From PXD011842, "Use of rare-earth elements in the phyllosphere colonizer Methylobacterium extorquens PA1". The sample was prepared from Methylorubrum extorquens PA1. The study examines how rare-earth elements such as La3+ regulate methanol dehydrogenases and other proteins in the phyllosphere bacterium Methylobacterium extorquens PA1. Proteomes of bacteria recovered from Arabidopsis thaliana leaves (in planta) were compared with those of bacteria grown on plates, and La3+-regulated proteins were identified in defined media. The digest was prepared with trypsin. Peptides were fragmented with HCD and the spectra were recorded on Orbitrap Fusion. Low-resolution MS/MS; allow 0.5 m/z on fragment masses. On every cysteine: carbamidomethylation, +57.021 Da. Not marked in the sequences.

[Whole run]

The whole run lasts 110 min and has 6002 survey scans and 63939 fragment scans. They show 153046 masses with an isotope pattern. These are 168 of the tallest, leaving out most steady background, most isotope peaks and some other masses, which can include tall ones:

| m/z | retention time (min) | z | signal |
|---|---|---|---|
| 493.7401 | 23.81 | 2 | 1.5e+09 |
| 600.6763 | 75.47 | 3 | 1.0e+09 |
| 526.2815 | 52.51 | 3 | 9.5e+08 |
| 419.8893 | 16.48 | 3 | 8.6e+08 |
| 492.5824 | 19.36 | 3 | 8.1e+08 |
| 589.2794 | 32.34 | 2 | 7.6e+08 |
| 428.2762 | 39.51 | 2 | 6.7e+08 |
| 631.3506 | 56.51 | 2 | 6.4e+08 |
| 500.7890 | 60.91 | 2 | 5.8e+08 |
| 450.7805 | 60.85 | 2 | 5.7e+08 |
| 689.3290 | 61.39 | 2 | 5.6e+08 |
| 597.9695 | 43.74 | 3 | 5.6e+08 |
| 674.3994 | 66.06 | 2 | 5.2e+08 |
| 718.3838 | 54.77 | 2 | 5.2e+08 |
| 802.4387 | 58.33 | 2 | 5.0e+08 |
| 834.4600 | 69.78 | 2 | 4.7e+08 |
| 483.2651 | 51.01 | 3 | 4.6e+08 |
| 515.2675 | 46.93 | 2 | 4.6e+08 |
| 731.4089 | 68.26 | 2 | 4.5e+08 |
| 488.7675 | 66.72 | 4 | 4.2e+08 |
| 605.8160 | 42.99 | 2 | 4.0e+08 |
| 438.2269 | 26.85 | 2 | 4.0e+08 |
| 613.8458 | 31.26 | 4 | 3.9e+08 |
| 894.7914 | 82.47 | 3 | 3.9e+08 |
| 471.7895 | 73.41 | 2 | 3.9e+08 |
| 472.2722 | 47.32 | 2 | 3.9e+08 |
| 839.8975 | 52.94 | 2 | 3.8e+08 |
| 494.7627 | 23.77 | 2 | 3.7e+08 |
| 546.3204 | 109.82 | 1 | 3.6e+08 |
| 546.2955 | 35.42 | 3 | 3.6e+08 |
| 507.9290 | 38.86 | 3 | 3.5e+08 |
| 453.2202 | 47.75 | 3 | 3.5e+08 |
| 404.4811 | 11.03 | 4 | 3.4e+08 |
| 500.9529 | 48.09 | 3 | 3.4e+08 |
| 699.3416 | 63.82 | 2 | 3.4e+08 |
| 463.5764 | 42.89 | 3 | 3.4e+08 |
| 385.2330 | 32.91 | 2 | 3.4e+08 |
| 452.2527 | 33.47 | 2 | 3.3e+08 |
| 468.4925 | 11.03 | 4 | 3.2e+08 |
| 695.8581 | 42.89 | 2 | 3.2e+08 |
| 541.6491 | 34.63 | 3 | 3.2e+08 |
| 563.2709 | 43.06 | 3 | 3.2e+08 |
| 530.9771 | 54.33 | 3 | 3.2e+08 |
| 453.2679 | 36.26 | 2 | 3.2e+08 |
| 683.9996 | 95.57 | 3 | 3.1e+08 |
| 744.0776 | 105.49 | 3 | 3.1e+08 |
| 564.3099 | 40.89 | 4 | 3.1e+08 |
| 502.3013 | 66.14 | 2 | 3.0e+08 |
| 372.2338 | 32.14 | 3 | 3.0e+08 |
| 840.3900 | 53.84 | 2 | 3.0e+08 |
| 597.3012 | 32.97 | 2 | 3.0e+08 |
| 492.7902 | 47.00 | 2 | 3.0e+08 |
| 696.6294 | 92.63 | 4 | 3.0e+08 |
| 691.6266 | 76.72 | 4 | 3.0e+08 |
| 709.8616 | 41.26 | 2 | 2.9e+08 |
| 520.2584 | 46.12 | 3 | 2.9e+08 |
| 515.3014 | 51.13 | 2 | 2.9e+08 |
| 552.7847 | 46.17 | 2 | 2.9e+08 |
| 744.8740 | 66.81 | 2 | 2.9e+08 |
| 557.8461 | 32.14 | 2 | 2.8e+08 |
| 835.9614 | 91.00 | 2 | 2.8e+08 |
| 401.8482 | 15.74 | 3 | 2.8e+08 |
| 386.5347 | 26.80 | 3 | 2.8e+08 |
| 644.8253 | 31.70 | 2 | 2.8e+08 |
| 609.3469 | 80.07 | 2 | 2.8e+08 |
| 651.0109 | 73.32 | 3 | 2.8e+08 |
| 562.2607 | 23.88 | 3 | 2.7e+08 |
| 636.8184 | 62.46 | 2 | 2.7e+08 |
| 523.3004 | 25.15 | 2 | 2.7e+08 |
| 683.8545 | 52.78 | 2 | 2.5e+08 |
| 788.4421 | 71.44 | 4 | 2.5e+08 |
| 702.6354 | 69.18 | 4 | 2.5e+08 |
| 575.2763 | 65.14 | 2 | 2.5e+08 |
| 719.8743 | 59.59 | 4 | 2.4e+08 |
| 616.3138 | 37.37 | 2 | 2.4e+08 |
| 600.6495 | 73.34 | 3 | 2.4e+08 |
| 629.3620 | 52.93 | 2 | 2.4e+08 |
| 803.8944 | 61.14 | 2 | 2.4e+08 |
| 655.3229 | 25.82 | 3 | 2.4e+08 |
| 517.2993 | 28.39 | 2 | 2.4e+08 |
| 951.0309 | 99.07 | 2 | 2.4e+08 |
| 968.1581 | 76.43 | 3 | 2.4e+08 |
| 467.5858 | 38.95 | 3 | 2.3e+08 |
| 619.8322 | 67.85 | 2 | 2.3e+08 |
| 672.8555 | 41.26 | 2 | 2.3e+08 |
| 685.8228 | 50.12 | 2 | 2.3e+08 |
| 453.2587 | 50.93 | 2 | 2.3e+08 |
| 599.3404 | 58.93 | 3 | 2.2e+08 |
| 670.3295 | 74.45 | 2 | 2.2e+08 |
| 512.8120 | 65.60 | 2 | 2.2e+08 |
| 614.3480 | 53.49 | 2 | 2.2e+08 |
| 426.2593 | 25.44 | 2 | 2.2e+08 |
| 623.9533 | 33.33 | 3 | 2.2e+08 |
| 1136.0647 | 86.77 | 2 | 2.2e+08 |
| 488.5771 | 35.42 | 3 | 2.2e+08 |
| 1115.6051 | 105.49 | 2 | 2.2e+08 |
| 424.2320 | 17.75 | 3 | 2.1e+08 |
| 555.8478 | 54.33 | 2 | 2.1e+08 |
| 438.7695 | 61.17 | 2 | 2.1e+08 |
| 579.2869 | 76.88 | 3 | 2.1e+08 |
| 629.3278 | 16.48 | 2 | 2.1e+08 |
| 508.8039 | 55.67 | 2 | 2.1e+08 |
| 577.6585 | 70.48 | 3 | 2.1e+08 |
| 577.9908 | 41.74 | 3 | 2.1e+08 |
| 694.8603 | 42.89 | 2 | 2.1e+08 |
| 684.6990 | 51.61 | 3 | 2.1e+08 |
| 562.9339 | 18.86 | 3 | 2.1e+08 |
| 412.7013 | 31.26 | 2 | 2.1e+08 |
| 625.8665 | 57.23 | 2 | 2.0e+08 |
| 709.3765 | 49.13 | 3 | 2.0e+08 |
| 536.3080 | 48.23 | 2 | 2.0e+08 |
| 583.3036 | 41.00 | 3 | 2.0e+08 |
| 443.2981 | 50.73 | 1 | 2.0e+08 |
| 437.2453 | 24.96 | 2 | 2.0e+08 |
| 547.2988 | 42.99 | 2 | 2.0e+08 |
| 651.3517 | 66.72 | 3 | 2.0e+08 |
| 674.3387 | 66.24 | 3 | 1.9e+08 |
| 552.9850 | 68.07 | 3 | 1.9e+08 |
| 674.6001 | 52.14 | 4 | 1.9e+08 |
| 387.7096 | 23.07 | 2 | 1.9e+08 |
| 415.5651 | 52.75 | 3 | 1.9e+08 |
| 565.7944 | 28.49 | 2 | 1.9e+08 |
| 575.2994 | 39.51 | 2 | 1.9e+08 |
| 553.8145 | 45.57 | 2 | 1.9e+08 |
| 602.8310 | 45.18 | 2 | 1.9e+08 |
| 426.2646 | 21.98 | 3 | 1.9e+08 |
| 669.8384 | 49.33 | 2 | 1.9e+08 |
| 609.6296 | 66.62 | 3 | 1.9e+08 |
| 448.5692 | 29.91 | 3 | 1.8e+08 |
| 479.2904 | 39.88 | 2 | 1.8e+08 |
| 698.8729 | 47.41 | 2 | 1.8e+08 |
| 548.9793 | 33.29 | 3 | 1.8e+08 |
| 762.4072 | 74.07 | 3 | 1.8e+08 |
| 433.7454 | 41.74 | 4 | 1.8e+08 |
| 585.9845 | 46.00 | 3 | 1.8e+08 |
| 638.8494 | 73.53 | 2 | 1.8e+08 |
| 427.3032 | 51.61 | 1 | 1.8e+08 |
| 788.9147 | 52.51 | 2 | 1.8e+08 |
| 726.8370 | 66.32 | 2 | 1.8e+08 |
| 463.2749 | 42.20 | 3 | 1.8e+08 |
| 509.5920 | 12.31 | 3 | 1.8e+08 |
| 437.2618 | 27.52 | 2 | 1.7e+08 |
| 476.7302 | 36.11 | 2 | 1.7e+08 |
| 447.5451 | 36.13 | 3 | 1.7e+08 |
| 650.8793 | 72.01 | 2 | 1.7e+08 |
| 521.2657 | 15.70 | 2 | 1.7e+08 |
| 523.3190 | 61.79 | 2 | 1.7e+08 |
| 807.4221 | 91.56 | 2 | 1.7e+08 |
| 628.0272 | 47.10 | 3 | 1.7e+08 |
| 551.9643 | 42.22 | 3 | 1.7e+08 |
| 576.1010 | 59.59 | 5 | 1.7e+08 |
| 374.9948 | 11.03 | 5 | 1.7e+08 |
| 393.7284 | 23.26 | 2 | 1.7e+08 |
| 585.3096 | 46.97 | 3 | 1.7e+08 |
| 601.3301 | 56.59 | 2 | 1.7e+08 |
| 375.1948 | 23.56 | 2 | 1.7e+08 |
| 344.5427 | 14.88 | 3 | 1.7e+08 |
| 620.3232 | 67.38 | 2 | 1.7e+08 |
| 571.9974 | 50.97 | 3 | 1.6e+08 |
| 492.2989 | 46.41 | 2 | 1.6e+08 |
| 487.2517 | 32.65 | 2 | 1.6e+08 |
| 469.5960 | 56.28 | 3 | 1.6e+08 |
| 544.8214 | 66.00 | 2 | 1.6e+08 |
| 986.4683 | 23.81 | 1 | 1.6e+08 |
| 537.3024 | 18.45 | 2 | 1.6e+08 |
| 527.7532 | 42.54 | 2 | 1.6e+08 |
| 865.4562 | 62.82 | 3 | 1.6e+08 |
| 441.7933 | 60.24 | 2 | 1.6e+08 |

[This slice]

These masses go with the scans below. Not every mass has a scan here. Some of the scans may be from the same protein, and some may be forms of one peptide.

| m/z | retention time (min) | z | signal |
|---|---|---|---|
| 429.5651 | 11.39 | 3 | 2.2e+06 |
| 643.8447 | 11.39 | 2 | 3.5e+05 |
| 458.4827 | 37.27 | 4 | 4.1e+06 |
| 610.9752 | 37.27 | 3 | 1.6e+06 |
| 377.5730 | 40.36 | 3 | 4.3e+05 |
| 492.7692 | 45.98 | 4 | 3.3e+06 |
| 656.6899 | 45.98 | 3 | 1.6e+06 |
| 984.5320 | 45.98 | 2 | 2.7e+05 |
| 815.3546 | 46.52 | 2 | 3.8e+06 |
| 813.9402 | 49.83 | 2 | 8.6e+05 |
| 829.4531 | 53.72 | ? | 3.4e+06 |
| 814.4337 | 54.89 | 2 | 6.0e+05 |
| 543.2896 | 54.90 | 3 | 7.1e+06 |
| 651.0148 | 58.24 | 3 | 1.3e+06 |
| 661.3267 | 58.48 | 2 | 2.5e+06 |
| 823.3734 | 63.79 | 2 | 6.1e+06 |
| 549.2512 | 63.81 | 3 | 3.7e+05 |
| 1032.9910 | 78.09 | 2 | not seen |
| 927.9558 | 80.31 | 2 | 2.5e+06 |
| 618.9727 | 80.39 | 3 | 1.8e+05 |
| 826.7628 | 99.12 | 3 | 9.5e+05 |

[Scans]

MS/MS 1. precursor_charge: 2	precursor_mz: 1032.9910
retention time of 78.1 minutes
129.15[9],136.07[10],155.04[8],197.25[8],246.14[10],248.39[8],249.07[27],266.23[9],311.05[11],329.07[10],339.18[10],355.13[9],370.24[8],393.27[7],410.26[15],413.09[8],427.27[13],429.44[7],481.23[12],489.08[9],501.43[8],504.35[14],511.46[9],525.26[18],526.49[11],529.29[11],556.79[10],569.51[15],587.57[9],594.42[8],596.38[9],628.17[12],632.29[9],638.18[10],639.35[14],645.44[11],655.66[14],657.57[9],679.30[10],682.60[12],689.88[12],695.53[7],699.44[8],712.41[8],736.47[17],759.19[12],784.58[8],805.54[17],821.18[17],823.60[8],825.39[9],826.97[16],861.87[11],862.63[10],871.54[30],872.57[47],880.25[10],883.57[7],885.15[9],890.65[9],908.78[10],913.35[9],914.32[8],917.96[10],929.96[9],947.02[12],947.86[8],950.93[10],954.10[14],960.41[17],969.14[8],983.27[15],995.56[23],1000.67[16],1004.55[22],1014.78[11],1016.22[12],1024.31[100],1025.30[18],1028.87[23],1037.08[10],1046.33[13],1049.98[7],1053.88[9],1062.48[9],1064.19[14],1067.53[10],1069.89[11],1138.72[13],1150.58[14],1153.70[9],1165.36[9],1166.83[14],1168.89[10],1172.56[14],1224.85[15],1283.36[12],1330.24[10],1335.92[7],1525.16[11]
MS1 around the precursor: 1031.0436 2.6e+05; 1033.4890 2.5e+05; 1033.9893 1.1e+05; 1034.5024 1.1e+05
Putative peptide: QHFELGEATGLMDFEAAAK - very strong, 99%
From: Serine--tRNA ligase (serS, A9VY49, Methylorubrum extorquens)
What each peak is:
b2-H2O 248.39
b2 266.23
b4-NH3 525.26
b5 655.66
b6-NH3 695.53
b6 712.41
b7-H2O 823.60
y18++ 969.14
y9 or b9-H2O 995.56
prec-H2O++ 1024.31
y11 1153.70
b11-NH3 1166.83
y12 1224.85
y13-H2O 1335.92

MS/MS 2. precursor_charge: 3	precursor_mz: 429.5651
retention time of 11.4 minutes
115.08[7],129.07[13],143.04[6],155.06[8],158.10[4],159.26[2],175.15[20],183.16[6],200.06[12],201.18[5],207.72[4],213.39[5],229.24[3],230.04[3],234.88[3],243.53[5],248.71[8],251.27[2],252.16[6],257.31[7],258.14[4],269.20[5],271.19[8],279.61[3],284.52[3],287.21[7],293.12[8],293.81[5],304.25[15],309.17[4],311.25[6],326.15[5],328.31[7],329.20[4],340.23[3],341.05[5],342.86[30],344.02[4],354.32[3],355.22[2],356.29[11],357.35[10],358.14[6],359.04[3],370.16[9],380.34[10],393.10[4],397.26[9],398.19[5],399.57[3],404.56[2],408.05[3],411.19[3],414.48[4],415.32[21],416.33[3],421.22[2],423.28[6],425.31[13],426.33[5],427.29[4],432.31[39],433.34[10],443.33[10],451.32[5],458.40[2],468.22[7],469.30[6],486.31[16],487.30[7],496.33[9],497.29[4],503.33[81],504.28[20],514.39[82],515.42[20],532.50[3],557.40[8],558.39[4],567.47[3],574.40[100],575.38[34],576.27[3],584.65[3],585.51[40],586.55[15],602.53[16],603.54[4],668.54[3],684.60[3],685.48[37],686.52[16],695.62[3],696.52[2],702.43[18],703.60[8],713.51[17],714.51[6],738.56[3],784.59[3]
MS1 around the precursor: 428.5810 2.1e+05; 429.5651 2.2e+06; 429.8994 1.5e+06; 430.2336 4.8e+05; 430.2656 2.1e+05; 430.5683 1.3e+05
Putative peptide: KGAVSAAQAAQER - very strong, 98%
From: Serine--tRNA ligase (serS, A9VY49, Methylorubrum extorquens)
What each peak is:
b3++ 129.07
y1 175.15
a3 229.24
b3 257.31
b7++ 293.12
y2 304.25
y6-H2O++ 342.86
b4 356.29
a5 or y3-NH3 415.32
b5-H2O 425.31
y3 432.31
y3 isotope 433.34
b5 443.33
y4-NH3 486.31
b6-H2O 496.33
b6-H2O isotope 497.29
y4 503.33
y4 isotope 504.28
b6 514.39
b6 isotope 515.42
y5 574.40
y5 isotope 575.38
b7 585.51
b7 isotope 586.55
y6 702.43
y6 isotope 703.60
b8 713.51
b8 isotope 714.51
b9 784.59

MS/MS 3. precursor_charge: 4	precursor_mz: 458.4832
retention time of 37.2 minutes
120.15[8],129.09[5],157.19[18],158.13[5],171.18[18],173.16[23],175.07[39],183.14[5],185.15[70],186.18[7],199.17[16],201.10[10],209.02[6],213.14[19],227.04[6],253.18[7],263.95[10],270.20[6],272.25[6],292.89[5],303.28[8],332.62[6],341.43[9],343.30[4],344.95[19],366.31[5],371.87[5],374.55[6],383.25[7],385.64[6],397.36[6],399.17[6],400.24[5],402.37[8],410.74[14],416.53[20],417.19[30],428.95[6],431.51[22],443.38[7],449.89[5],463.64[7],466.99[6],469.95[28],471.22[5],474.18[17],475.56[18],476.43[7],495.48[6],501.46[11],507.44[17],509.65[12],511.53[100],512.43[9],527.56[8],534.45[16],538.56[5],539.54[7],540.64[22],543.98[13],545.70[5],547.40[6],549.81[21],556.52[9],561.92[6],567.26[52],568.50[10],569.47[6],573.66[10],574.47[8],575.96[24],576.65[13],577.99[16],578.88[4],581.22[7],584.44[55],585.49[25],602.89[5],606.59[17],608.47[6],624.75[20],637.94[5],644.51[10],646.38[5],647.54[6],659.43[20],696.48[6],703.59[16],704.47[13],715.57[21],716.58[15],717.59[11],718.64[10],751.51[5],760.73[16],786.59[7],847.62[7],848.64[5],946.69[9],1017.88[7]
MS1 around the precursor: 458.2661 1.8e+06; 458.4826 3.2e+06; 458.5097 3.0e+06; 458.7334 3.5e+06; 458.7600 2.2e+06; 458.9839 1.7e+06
Putative peptide: AIRENPEAFDRDLER - very strong, 99%
From: Serine--tRNA ligase (serS, A9VY49, Methylorubrum extorquens)
What each peak is:
Imm-F 120.15
a2 or y1-H2O 157.19
b3++ 171.18
y1 175.07
b2 185.15
y5++ 344.95
y3-H2O 399.17
y3 417.19
y7++ 475.56
y8++ 511.53
y13+++ 549.81
y9++ 575.96
b5 584.44
b5 isotope 585.49
y10++ 624.75

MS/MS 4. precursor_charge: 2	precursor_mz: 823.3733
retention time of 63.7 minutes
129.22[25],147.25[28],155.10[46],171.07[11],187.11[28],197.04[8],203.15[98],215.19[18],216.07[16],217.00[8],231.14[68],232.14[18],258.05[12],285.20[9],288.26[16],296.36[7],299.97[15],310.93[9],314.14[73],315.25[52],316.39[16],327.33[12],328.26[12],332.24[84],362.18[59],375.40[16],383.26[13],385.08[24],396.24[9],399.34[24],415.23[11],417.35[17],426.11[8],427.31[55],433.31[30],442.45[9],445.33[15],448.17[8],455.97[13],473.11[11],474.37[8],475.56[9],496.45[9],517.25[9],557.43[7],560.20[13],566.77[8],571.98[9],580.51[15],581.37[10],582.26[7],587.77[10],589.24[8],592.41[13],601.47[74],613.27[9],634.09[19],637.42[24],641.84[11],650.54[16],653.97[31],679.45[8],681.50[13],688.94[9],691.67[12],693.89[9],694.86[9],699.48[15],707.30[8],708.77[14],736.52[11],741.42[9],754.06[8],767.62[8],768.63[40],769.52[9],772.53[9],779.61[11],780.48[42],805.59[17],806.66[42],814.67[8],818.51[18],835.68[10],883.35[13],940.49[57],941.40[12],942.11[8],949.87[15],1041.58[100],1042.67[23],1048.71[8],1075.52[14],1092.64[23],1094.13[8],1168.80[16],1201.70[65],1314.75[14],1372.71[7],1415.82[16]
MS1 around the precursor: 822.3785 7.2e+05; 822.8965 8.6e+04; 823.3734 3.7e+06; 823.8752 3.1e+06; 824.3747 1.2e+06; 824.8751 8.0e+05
Putative peptide: VMTLCTGDMGFASQK - very strong, 99%
From: Serine--tRNA ligase (serS, A9VY49, Methylorubrum extorquens)
What each peak is:
y1-H2O 129.22
y1 147.25
a2 203.15
b2 231.14
b3-H2O 314.14
b3 332.24
y3 362.18
a4 417.35
b4-H2O 427.31
y4 433.31
y8++ 442.45
b4 445.33
y5 580.51
y11++ 601.47
y6 637.42
y7 768.63
y7 isotope 769.52
prec-H2O++ 814.67
y8 883.35
y9 940.49
y9 isotope 941.40
y10 1041.58
y10 isotope 1042.67
y11 1201.70
y12 1314.75
y13 1415.82

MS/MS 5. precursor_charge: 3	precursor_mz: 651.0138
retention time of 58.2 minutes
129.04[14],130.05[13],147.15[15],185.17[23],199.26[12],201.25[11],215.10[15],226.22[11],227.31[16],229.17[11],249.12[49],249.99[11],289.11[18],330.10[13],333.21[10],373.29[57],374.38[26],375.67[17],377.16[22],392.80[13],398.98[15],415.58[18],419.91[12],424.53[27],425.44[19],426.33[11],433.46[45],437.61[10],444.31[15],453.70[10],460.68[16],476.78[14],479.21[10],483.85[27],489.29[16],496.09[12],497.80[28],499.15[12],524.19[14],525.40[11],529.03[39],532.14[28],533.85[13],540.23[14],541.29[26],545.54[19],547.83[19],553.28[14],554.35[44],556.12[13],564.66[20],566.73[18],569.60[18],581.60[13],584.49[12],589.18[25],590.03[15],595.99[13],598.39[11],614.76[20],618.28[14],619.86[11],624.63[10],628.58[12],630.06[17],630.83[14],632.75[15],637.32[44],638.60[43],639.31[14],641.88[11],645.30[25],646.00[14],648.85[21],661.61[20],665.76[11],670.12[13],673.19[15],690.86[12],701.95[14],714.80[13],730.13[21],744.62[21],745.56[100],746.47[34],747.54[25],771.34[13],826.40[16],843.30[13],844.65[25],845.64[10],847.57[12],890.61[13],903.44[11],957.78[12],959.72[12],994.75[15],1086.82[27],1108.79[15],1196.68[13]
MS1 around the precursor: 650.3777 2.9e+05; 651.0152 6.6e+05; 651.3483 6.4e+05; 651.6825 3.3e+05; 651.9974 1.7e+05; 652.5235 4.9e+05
Putative peptide: (pyro)-QHQFNKVELVSITAPEK - very strong, 99%
From: Serine--tRNA ligase (serS, A9VY49, Methylorubrum extorquens)
What each peak is:
y1 147.15
b2 249.12
y3 373.29
b3 377.16
b7++ 433.46
y4 444.31
y5 or b9-H2O++ 545.54
b9++ 554.35
b5 or b11-H2O++ 638.60
prec-H2O+++ 645.30
y13++ 714.80
y7 745.56
y7 isotope 746.47
y8 844.65
y8 isotope 845.64
b7-H2O 847.57
b16++ 903.44
y9 957.78
b8 994.75
y10 1086.82

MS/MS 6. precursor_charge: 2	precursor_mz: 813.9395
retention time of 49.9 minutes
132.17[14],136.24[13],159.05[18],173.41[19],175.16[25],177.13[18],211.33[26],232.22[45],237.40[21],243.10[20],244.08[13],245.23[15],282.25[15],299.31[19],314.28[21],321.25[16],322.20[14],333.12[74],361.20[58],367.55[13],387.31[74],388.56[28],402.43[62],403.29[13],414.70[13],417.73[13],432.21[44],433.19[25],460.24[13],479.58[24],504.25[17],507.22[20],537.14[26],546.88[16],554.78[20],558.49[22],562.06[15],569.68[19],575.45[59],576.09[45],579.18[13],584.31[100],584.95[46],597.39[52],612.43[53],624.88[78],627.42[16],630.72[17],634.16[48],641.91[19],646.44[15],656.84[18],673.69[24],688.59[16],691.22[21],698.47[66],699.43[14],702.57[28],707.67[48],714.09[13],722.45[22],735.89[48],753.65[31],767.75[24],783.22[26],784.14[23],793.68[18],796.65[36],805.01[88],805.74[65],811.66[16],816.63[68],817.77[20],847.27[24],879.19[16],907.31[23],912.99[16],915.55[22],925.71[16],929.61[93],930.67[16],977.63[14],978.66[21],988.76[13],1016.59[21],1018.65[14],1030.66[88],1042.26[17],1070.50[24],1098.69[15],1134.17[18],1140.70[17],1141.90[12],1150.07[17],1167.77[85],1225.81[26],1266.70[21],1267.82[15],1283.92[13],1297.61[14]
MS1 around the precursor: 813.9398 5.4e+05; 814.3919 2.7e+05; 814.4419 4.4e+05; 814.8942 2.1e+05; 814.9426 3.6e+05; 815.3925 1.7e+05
Putative peptide: GVGFVHTLNGSGVAVGR - very strong, 99%
From: Serine--tRNA ligase (serS, A9VY49, Methylorubrum extorquens)
What each peak is:
y1 175.16
y2 232.22
y3-NH3 314.28
b4 361.20
y4 402.43
y4 isotope 403.29
b5 460.24
y6 558.49
y12++ 584.31
b6 597.39
y7-H2O 627.42
y13++ 634.16
b7 698.47
b7 isotope 699.43
y8 702.57
y14++ 707.67
y15++ 735.89
prec-H2O++ 805.01
b8 811.66
y9 816.63
y9 isotope 817.77
b9 925.71
y10 929.61
y10 isotope 930.67
y11 1030.66
a12 1098.69
y12 1167.77
b13 1225.81
y13 1266.70
y13 isotope 1267.82

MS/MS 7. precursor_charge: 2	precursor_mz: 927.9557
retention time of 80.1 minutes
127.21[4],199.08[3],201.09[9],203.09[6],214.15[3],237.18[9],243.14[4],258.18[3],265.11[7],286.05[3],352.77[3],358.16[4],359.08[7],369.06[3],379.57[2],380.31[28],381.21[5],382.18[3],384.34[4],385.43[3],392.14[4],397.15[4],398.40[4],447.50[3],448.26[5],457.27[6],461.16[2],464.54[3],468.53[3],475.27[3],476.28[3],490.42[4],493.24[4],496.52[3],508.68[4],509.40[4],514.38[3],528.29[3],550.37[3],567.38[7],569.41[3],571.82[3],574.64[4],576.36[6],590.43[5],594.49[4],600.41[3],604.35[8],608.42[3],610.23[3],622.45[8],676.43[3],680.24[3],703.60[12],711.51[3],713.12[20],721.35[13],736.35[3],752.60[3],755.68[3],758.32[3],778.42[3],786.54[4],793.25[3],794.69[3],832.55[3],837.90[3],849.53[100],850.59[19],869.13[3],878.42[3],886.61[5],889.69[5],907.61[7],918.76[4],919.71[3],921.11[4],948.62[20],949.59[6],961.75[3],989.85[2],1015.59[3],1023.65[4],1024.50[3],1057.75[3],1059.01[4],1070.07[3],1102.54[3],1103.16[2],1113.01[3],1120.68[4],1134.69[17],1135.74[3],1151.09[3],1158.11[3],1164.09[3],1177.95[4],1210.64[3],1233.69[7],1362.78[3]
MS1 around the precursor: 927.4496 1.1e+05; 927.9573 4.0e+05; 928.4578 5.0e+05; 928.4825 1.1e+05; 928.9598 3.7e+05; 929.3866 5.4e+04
Putative peptide: TYDIEVWVPGQQTYR - very strong, 99%
From: Serine--tRNA ligase (serS, A9VY49, Methylorubrum extorquens)
What each peak is:
a2 237.18
b2 265.11
b3 380.31
b3 isotope 381.21
b4 493.24
y4-NH3 550.37
y4 567.38
b5-H2O 604.35
b5 622.45
b6-H2O 703.60
b6 721.35
y6 752.60
y7 849.53
y7 isotope 850.59
b7 907.61
y8 948.62
y8 isotope 949.59
y9 1134.69
y9 isotope 1135.74
y10 1233.69
y11 1362.78

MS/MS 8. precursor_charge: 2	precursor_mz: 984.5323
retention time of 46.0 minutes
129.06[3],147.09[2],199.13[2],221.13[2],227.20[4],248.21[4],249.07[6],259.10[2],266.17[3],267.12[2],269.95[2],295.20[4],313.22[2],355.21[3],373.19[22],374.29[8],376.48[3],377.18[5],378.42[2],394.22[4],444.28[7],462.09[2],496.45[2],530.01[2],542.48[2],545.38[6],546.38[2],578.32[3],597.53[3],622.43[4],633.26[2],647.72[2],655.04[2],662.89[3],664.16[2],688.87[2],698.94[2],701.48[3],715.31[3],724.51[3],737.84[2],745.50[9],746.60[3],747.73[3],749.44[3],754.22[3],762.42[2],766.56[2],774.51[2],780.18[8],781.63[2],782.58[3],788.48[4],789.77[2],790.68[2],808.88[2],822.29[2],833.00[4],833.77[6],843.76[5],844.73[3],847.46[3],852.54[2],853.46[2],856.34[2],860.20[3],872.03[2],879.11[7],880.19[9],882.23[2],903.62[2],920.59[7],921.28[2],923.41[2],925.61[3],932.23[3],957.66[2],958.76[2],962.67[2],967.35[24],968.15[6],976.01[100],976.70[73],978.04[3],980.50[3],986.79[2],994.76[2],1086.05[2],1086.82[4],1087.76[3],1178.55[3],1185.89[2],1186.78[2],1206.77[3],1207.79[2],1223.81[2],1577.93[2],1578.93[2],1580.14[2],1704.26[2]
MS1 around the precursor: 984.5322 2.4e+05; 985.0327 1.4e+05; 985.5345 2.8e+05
Against scan 5, the neutral mass is about 17.03 Da heavier. Shared peaks include scan 5's y1, y3, y4, y7 and y9. Shifted by that mass: scan 5's b2 to 266.17, b3 to 394.22.
Putative peptide: QHQFNKVELVSITAPEK - very strong, 99%
From: Serine--tRNA ligase (serS, A9VY49, Methylorubrum extorquens)
What each peak is:
y1 147.09
b2-H2O 248.21
b2-NH3 249.07
b2 266.17
y3-H2O 355.21
y3 373.19
y3 isotope 374.29
b3-NH3 377.18
b3 394.22
y4 444.28
y5 545.38
y5 isotope 546.38
y7 745.50
y7 isotope 746.60
b6-NH3 766.56
y16++ 920.59
y9 957.66
y9 isotope 958.76
prec-H2O++ 976.01
b10-NH3 1206.77
b10-NH3 isotope 1207.79
b10 1223.81
b14-H2O 1577.93

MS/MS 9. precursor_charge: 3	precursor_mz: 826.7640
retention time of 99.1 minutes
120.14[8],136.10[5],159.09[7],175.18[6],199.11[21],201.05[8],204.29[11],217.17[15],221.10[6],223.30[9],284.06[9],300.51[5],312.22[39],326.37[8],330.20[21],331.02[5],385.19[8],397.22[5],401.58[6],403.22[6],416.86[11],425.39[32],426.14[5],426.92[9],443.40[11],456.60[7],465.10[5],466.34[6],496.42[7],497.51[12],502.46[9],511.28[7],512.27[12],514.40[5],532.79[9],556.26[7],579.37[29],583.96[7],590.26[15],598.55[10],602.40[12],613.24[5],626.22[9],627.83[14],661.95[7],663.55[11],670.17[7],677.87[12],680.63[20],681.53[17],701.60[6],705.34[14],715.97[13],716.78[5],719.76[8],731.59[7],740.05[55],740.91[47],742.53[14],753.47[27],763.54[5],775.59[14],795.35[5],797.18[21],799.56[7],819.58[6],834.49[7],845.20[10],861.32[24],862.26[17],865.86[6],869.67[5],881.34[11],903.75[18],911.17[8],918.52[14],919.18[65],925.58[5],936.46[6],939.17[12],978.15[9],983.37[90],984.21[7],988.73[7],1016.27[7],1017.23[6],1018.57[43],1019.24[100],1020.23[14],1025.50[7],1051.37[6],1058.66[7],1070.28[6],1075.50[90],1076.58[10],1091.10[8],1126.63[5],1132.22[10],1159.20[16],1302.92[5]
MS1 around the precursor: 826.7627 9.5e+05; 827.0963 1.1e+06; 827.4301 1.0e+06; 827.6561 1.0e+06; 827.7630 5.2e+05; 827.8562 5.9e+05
Putative peptide: ESILAEDELPLRFTALTPCFR - very strong, 99%
From: Serine--tRNA ligase (serS, A9VY49, Methylorubrum extorquens)
What each peak is:
Imm-F 120.14
y1 175.18
b2-H2O 199.11
b2 217.17
b3-H2O 312.22
b3 330.20
b4-H2O 425.39
b4 443.40
b5-H2O 496.42
b5 514.40
y4 579.37
y5 680.63
y12++ 740.05
y14++ 861.32
y15++ 918.52
y16++ 983.37
y17++ 1018.57
y18++ 1075.50

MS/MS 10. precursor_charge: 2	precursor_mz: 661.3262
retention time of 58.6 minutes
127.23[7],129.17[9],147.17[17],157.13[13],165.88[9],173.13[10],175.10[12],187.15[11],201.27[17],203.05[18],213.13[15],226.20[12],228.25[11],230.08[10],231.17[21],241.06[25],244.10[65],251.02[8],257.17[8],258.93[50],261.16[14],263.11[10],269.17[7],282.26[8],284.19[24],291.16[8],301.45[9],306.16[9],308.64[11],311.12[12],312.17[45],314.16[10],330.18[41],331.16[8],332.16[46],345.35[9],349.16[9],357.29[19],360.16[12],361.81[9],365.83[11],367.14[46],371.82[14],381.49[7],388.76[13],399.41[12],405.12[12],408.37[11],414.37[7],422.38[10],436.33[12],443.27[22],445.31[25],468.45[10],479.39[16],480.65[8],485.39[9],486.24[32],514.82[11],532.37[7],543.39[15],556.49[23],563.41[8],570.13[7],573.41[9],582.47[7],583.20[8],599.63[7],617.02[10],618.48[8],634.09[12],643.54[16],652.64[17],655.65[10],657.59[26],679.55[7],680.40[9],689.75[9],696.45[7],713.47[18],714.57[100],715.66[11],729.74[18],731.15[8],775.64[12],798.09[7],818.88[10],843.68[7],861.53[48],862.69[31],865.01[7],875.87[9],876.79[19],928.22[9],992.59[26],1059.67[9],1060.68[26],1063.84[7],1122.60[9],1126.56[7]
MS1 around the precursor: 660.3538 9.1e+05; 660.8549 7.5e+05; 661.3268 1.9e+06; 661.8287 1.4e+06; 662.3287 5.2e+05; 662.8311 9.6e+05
Putative peptide: EEAMFGTAQLPK - very strong, 99%
From: Serine--tRNA ligase (serS, A9VY49, Methylorubrum extorquens)
What each peak is:
y1-H2O 129.17
y1 147.17
y2-H2O 226.20
a2 231.17
b2-H2O 241.06
y2 244.10
b2 258.93
b3-H2O 312.17
b3 330.18
y3 357.29
b4-H2O 443.27
y4 485.39
y10++ 532.37
y5 556.49
prec-H2O++ 652.64
y6 657.59
y7-H2O 696.45
y7 714.57
y7 isotope 715.66
y8-H2O 843.68
y8 861.53
y8 isotope 862.69
y9 992.59

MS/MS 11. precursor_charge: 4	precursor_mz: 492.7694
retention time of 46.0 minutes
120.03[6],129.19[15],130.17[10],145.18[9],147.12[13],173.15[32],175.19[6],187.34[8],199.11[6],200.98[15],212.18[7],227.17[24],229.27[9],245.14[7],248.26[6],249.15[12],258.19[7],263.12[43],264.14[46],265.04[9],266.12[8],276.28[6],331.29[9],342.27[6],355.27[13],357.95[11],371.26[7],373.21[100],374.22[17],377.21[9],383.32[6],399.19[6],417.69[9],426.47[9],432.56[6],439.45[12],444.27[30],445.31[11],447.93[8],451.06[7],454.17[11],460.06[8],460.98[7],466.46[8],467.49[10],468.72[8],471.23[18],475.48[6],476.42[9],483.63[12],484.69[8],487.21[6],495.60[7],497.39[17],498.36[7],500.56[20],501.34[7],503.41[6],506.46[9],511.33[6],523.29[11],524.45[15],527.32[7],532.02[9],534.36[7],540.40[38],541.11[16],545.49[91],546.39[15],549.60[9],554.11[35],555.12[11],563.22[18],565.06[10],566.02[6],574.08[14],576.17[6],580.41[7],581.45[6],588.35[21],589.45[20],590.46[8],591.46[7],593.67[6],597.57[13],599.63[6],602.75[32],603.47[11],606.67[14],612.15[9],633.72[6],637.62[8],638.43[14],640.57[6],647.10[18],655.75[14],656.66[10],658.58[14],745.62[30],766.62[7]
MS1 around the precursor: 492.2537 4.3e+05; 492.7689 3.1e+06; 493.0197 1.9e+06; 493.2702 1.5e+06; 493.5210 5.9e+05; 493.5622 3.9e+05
The same neutral mass as scan 8, at another charge and at about the same time. Shared peaks include scan 8's y1, y3, y4, y5 and y7.
Putative peptide: QHQFNKVELVSITAPEK - very strong, 99%
From: Serine--tRNA ligase (serS, A9VY49, Methylorubrum extorquens)
What each peak is:
Imm-F 120.03
y1 147.12
b2-NH3 249.15
y2-H2O 258.19
y2 276.28
y3 373.21
y3 isotope 374.22
b3-NH3 377.21
y4 444.27
y4 isotope 445.31
b8++ 506.46
b4-H2O 523.29
y5 545.49
y5 isotope 546.39
b9-H2O++ 554.11
y6 658.58
y7 745.62

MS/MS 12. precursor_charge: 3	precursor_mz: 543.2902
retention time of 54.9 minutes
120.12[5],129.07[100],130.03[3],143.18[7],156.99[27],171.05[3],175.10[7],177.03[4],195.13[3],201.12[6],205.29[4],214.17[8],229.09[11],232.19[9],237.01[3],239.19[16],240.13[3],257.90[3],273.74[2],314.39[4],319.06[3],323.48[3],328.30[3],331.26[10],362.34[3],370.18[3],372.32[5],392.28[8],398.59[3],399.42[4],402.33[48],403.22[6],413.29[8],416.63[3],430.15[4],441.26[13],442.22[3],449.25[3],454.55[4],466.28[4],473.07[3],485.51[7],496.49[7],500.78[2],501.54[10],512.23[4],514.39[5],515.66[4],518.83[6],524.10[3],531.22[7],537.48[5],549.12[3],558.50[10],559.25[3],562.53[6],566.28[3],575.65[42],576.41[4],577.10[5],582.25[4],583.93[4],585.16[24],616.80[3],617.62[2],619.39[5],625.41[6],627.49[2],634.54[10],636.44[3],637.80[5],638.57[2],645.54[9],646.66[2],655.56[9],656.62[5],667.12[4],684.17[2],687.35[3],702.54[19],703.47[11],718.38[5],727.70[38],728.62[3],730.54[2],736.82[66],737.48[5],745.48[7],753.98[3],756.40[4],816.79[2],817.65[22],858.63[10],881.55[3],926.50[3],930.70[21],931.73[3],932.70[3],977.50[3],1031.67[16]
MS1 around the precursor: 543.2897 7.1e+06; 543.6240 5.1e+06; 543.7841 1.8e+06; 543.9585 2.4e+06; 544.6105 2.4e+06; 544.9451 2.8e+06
Against scan 6, this peptide measures about 0.98 Da heavier. Recurring here: that scan's y2, y4, y6, y8 and y13++.
Putative peptide: GVGFVHTLN(deam)GSGVAVGR - very strong, 99%
From: Serine--tRNA ligase (serS, A9VY49, Methylorubrum extorquens)
What each peak is:
Imm-F 120.12
a2 129.07
b3 214.17
y2 232.19
y3 331.26
y4 402.33
y4 isotope 403.22
y5 501.54
y6 558.50
y12++ 585.16
y13++ 634.54
y7 645.54
y7 isotope 646.66
y8 702.54
y8 isotope 703.47
b16++ 727.70
y15++ 736.82
y9 817.65
b9 926.50
y10 930.70
y10 isotope 931.73
y11 1031.67

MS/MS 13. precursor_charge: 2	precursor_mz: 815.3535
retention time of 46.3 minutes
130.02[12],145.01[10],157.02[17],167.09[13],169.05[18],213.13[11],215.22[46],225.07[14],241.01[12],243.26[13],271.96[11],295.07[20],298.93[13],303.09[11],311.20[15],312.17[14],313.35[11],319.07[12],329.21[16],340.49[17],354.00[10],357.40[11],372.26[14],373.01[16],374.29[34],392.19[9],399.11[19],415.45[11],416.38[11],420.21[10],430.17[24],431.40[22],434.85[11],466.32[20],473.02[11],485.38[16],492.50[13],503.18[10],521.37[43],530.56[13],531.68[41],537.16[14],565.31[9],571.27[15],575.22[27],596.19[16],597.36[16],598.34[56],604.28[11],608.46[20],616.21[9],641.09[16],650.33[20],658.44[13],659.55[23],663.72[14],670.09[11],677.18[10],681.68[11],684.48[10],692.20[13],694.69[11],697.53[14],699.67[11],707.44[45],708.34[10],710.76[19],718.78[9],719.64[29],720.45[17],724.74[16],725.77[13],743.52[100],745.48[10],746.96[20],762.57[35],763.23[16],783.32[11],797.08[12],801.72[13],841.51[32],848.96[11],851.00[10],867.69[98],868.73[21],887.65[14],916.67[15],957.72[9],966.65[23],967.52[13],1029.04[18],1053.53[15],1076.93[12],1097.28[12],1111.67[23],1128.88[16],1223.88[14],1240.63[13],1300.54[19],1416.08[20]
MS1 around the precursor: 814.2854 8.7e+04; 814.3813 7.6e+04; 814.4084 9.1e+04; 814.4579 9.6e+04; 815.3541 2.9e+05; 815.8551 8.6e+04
Putative peptide: EISSCSVCGEFQAR - very strong, 99%
From: Serine--tRNA ligase (serS, A9VY49, Methylorubrum extorquens)
What each peak is:
a2 215.22
b2 243.26
y3 374.29
y4 521.37
y10-H2O++ 598.34
y5 650.33
y6 707.44
y6 isotope 708.34
b7-H2O 745.48
y7 867.69
y7 isotope 868.73
y8 966.65
y8 isotope 967.52
y9 1053.53
y11 1300.54

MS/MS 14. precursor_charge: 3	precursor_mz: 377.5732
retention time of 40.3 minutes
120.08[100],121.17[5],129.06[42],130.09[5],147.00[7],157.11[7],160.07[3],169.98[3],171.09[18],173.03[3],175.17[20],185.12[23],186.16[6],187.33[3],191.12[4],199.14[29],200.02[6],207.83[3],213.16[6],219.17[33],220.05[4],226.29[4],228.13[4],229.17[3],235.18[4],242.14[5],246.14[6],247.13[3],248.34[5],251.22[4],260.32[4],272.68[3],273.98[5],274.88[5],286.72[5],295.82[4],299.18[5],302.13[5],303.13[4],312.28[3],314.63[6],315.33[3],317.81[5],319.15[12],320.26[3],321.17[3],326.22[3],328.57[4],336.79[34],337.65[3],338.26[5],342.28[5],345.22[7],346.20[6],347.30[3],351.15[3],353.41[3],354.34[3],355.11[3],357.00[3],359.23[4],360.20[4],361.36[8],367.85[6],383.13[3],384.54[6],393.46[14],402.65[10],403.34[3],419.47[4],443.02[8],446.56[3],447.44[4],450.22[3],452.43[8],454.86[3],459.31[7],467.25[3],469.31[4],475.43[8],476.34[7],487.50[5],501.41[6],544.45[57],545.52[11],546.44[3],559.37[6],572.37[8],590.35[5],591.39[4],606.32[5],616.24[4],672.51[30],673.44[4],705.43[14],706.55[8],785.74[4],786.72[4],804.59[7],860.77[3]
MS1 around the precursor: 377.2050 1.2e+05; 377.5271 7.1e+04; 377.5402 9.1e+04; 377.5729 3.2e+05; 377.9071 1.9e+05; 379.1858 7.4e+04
Putative peptide: FVVLKGQLAR - very strong, 99%
From: Serine--tRNA ligase (serS, A9VY49, Methylorubrum extorquens)
What each peak is:
Imm-F 120.08
y1 175.17
a2 219.17
y2 246.14
y6++ 336.79
y3 359.23
y7++ 393.46
b4 459.31
y5 544.45
y5 isotope 545.52
y6 672.51
y6 isotope 673.44

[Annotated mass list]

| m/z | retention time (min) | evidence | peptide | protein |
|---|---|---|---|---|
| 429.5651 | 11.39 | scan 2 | KGAVSAAQAAQER | serS |
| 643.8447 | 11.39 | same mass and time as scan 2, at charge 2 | KGAVSAAQAAQER | serS |
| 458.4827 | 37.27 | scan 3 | AIRENPEAFDRDLER | serS |
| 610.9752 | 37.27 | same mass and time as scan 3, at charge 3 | AIRENPEAFDRDLER | serS |
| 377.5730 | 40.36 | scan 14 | FVVLKGQLAR | serS |
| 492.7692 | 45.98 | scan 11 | QHQFNKVELVSITAPEK | serS |
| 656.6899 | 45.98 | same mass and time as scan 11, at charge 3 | QHQFNKVELVSITAPEK | serS |
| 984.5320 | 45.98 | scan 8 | QHQFNKVELVSITAPEK | serS |
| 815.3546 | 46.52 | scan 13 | EISSCSVCGEFQAR | serS |
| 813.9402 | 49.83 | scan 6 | GVGFVHTLNGSGVAVGR | serS |
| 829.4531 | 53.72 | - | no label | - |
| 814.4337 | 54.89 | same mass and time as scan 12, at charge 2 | GVGFVHTLN(deam)GSGVAVGR | serS |
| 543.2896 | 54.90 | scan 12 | GVGFVHTLN(deam)GSGVAVGR | serS |
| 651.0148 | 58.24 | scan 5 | (pyro)-QHQFNKVELVSITAPEK | serS |
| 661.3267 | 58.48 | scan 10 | EEAMFGTAQLPK | serS |
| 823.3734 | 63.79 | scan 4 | VMTLCTGDMGFASQK | serS |
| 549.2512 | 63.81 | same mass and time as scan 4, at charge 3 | VMTLCTGDMGFASQK | serS |
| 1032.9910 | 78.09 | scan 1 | QHFELGEATGLMDFEAAAK | serS |
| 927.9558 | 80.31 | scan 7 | TYDIEVWVPGQQTYR | serS |
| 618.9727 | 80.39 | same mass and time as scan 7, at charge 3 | TYDIEVWVPGQQTYR | serS |
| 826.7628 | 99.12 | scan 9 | ESILAEDELPLRFTALTPCFR | serS |

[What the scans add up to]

- Scans 1, 2, 3, 4, 5, 6, 7, 8, 9, 10, 11, 12, 13 and 14: 11 peptides of Serine--tRNA ligase (serS, A9VY49, Methylorubrum extorquens). These scans cover residues 6-20, 38-50, 140-158, 164-173, 203-214, 242-262, 278-294, 319-362 and 375-391 of its 428 residues.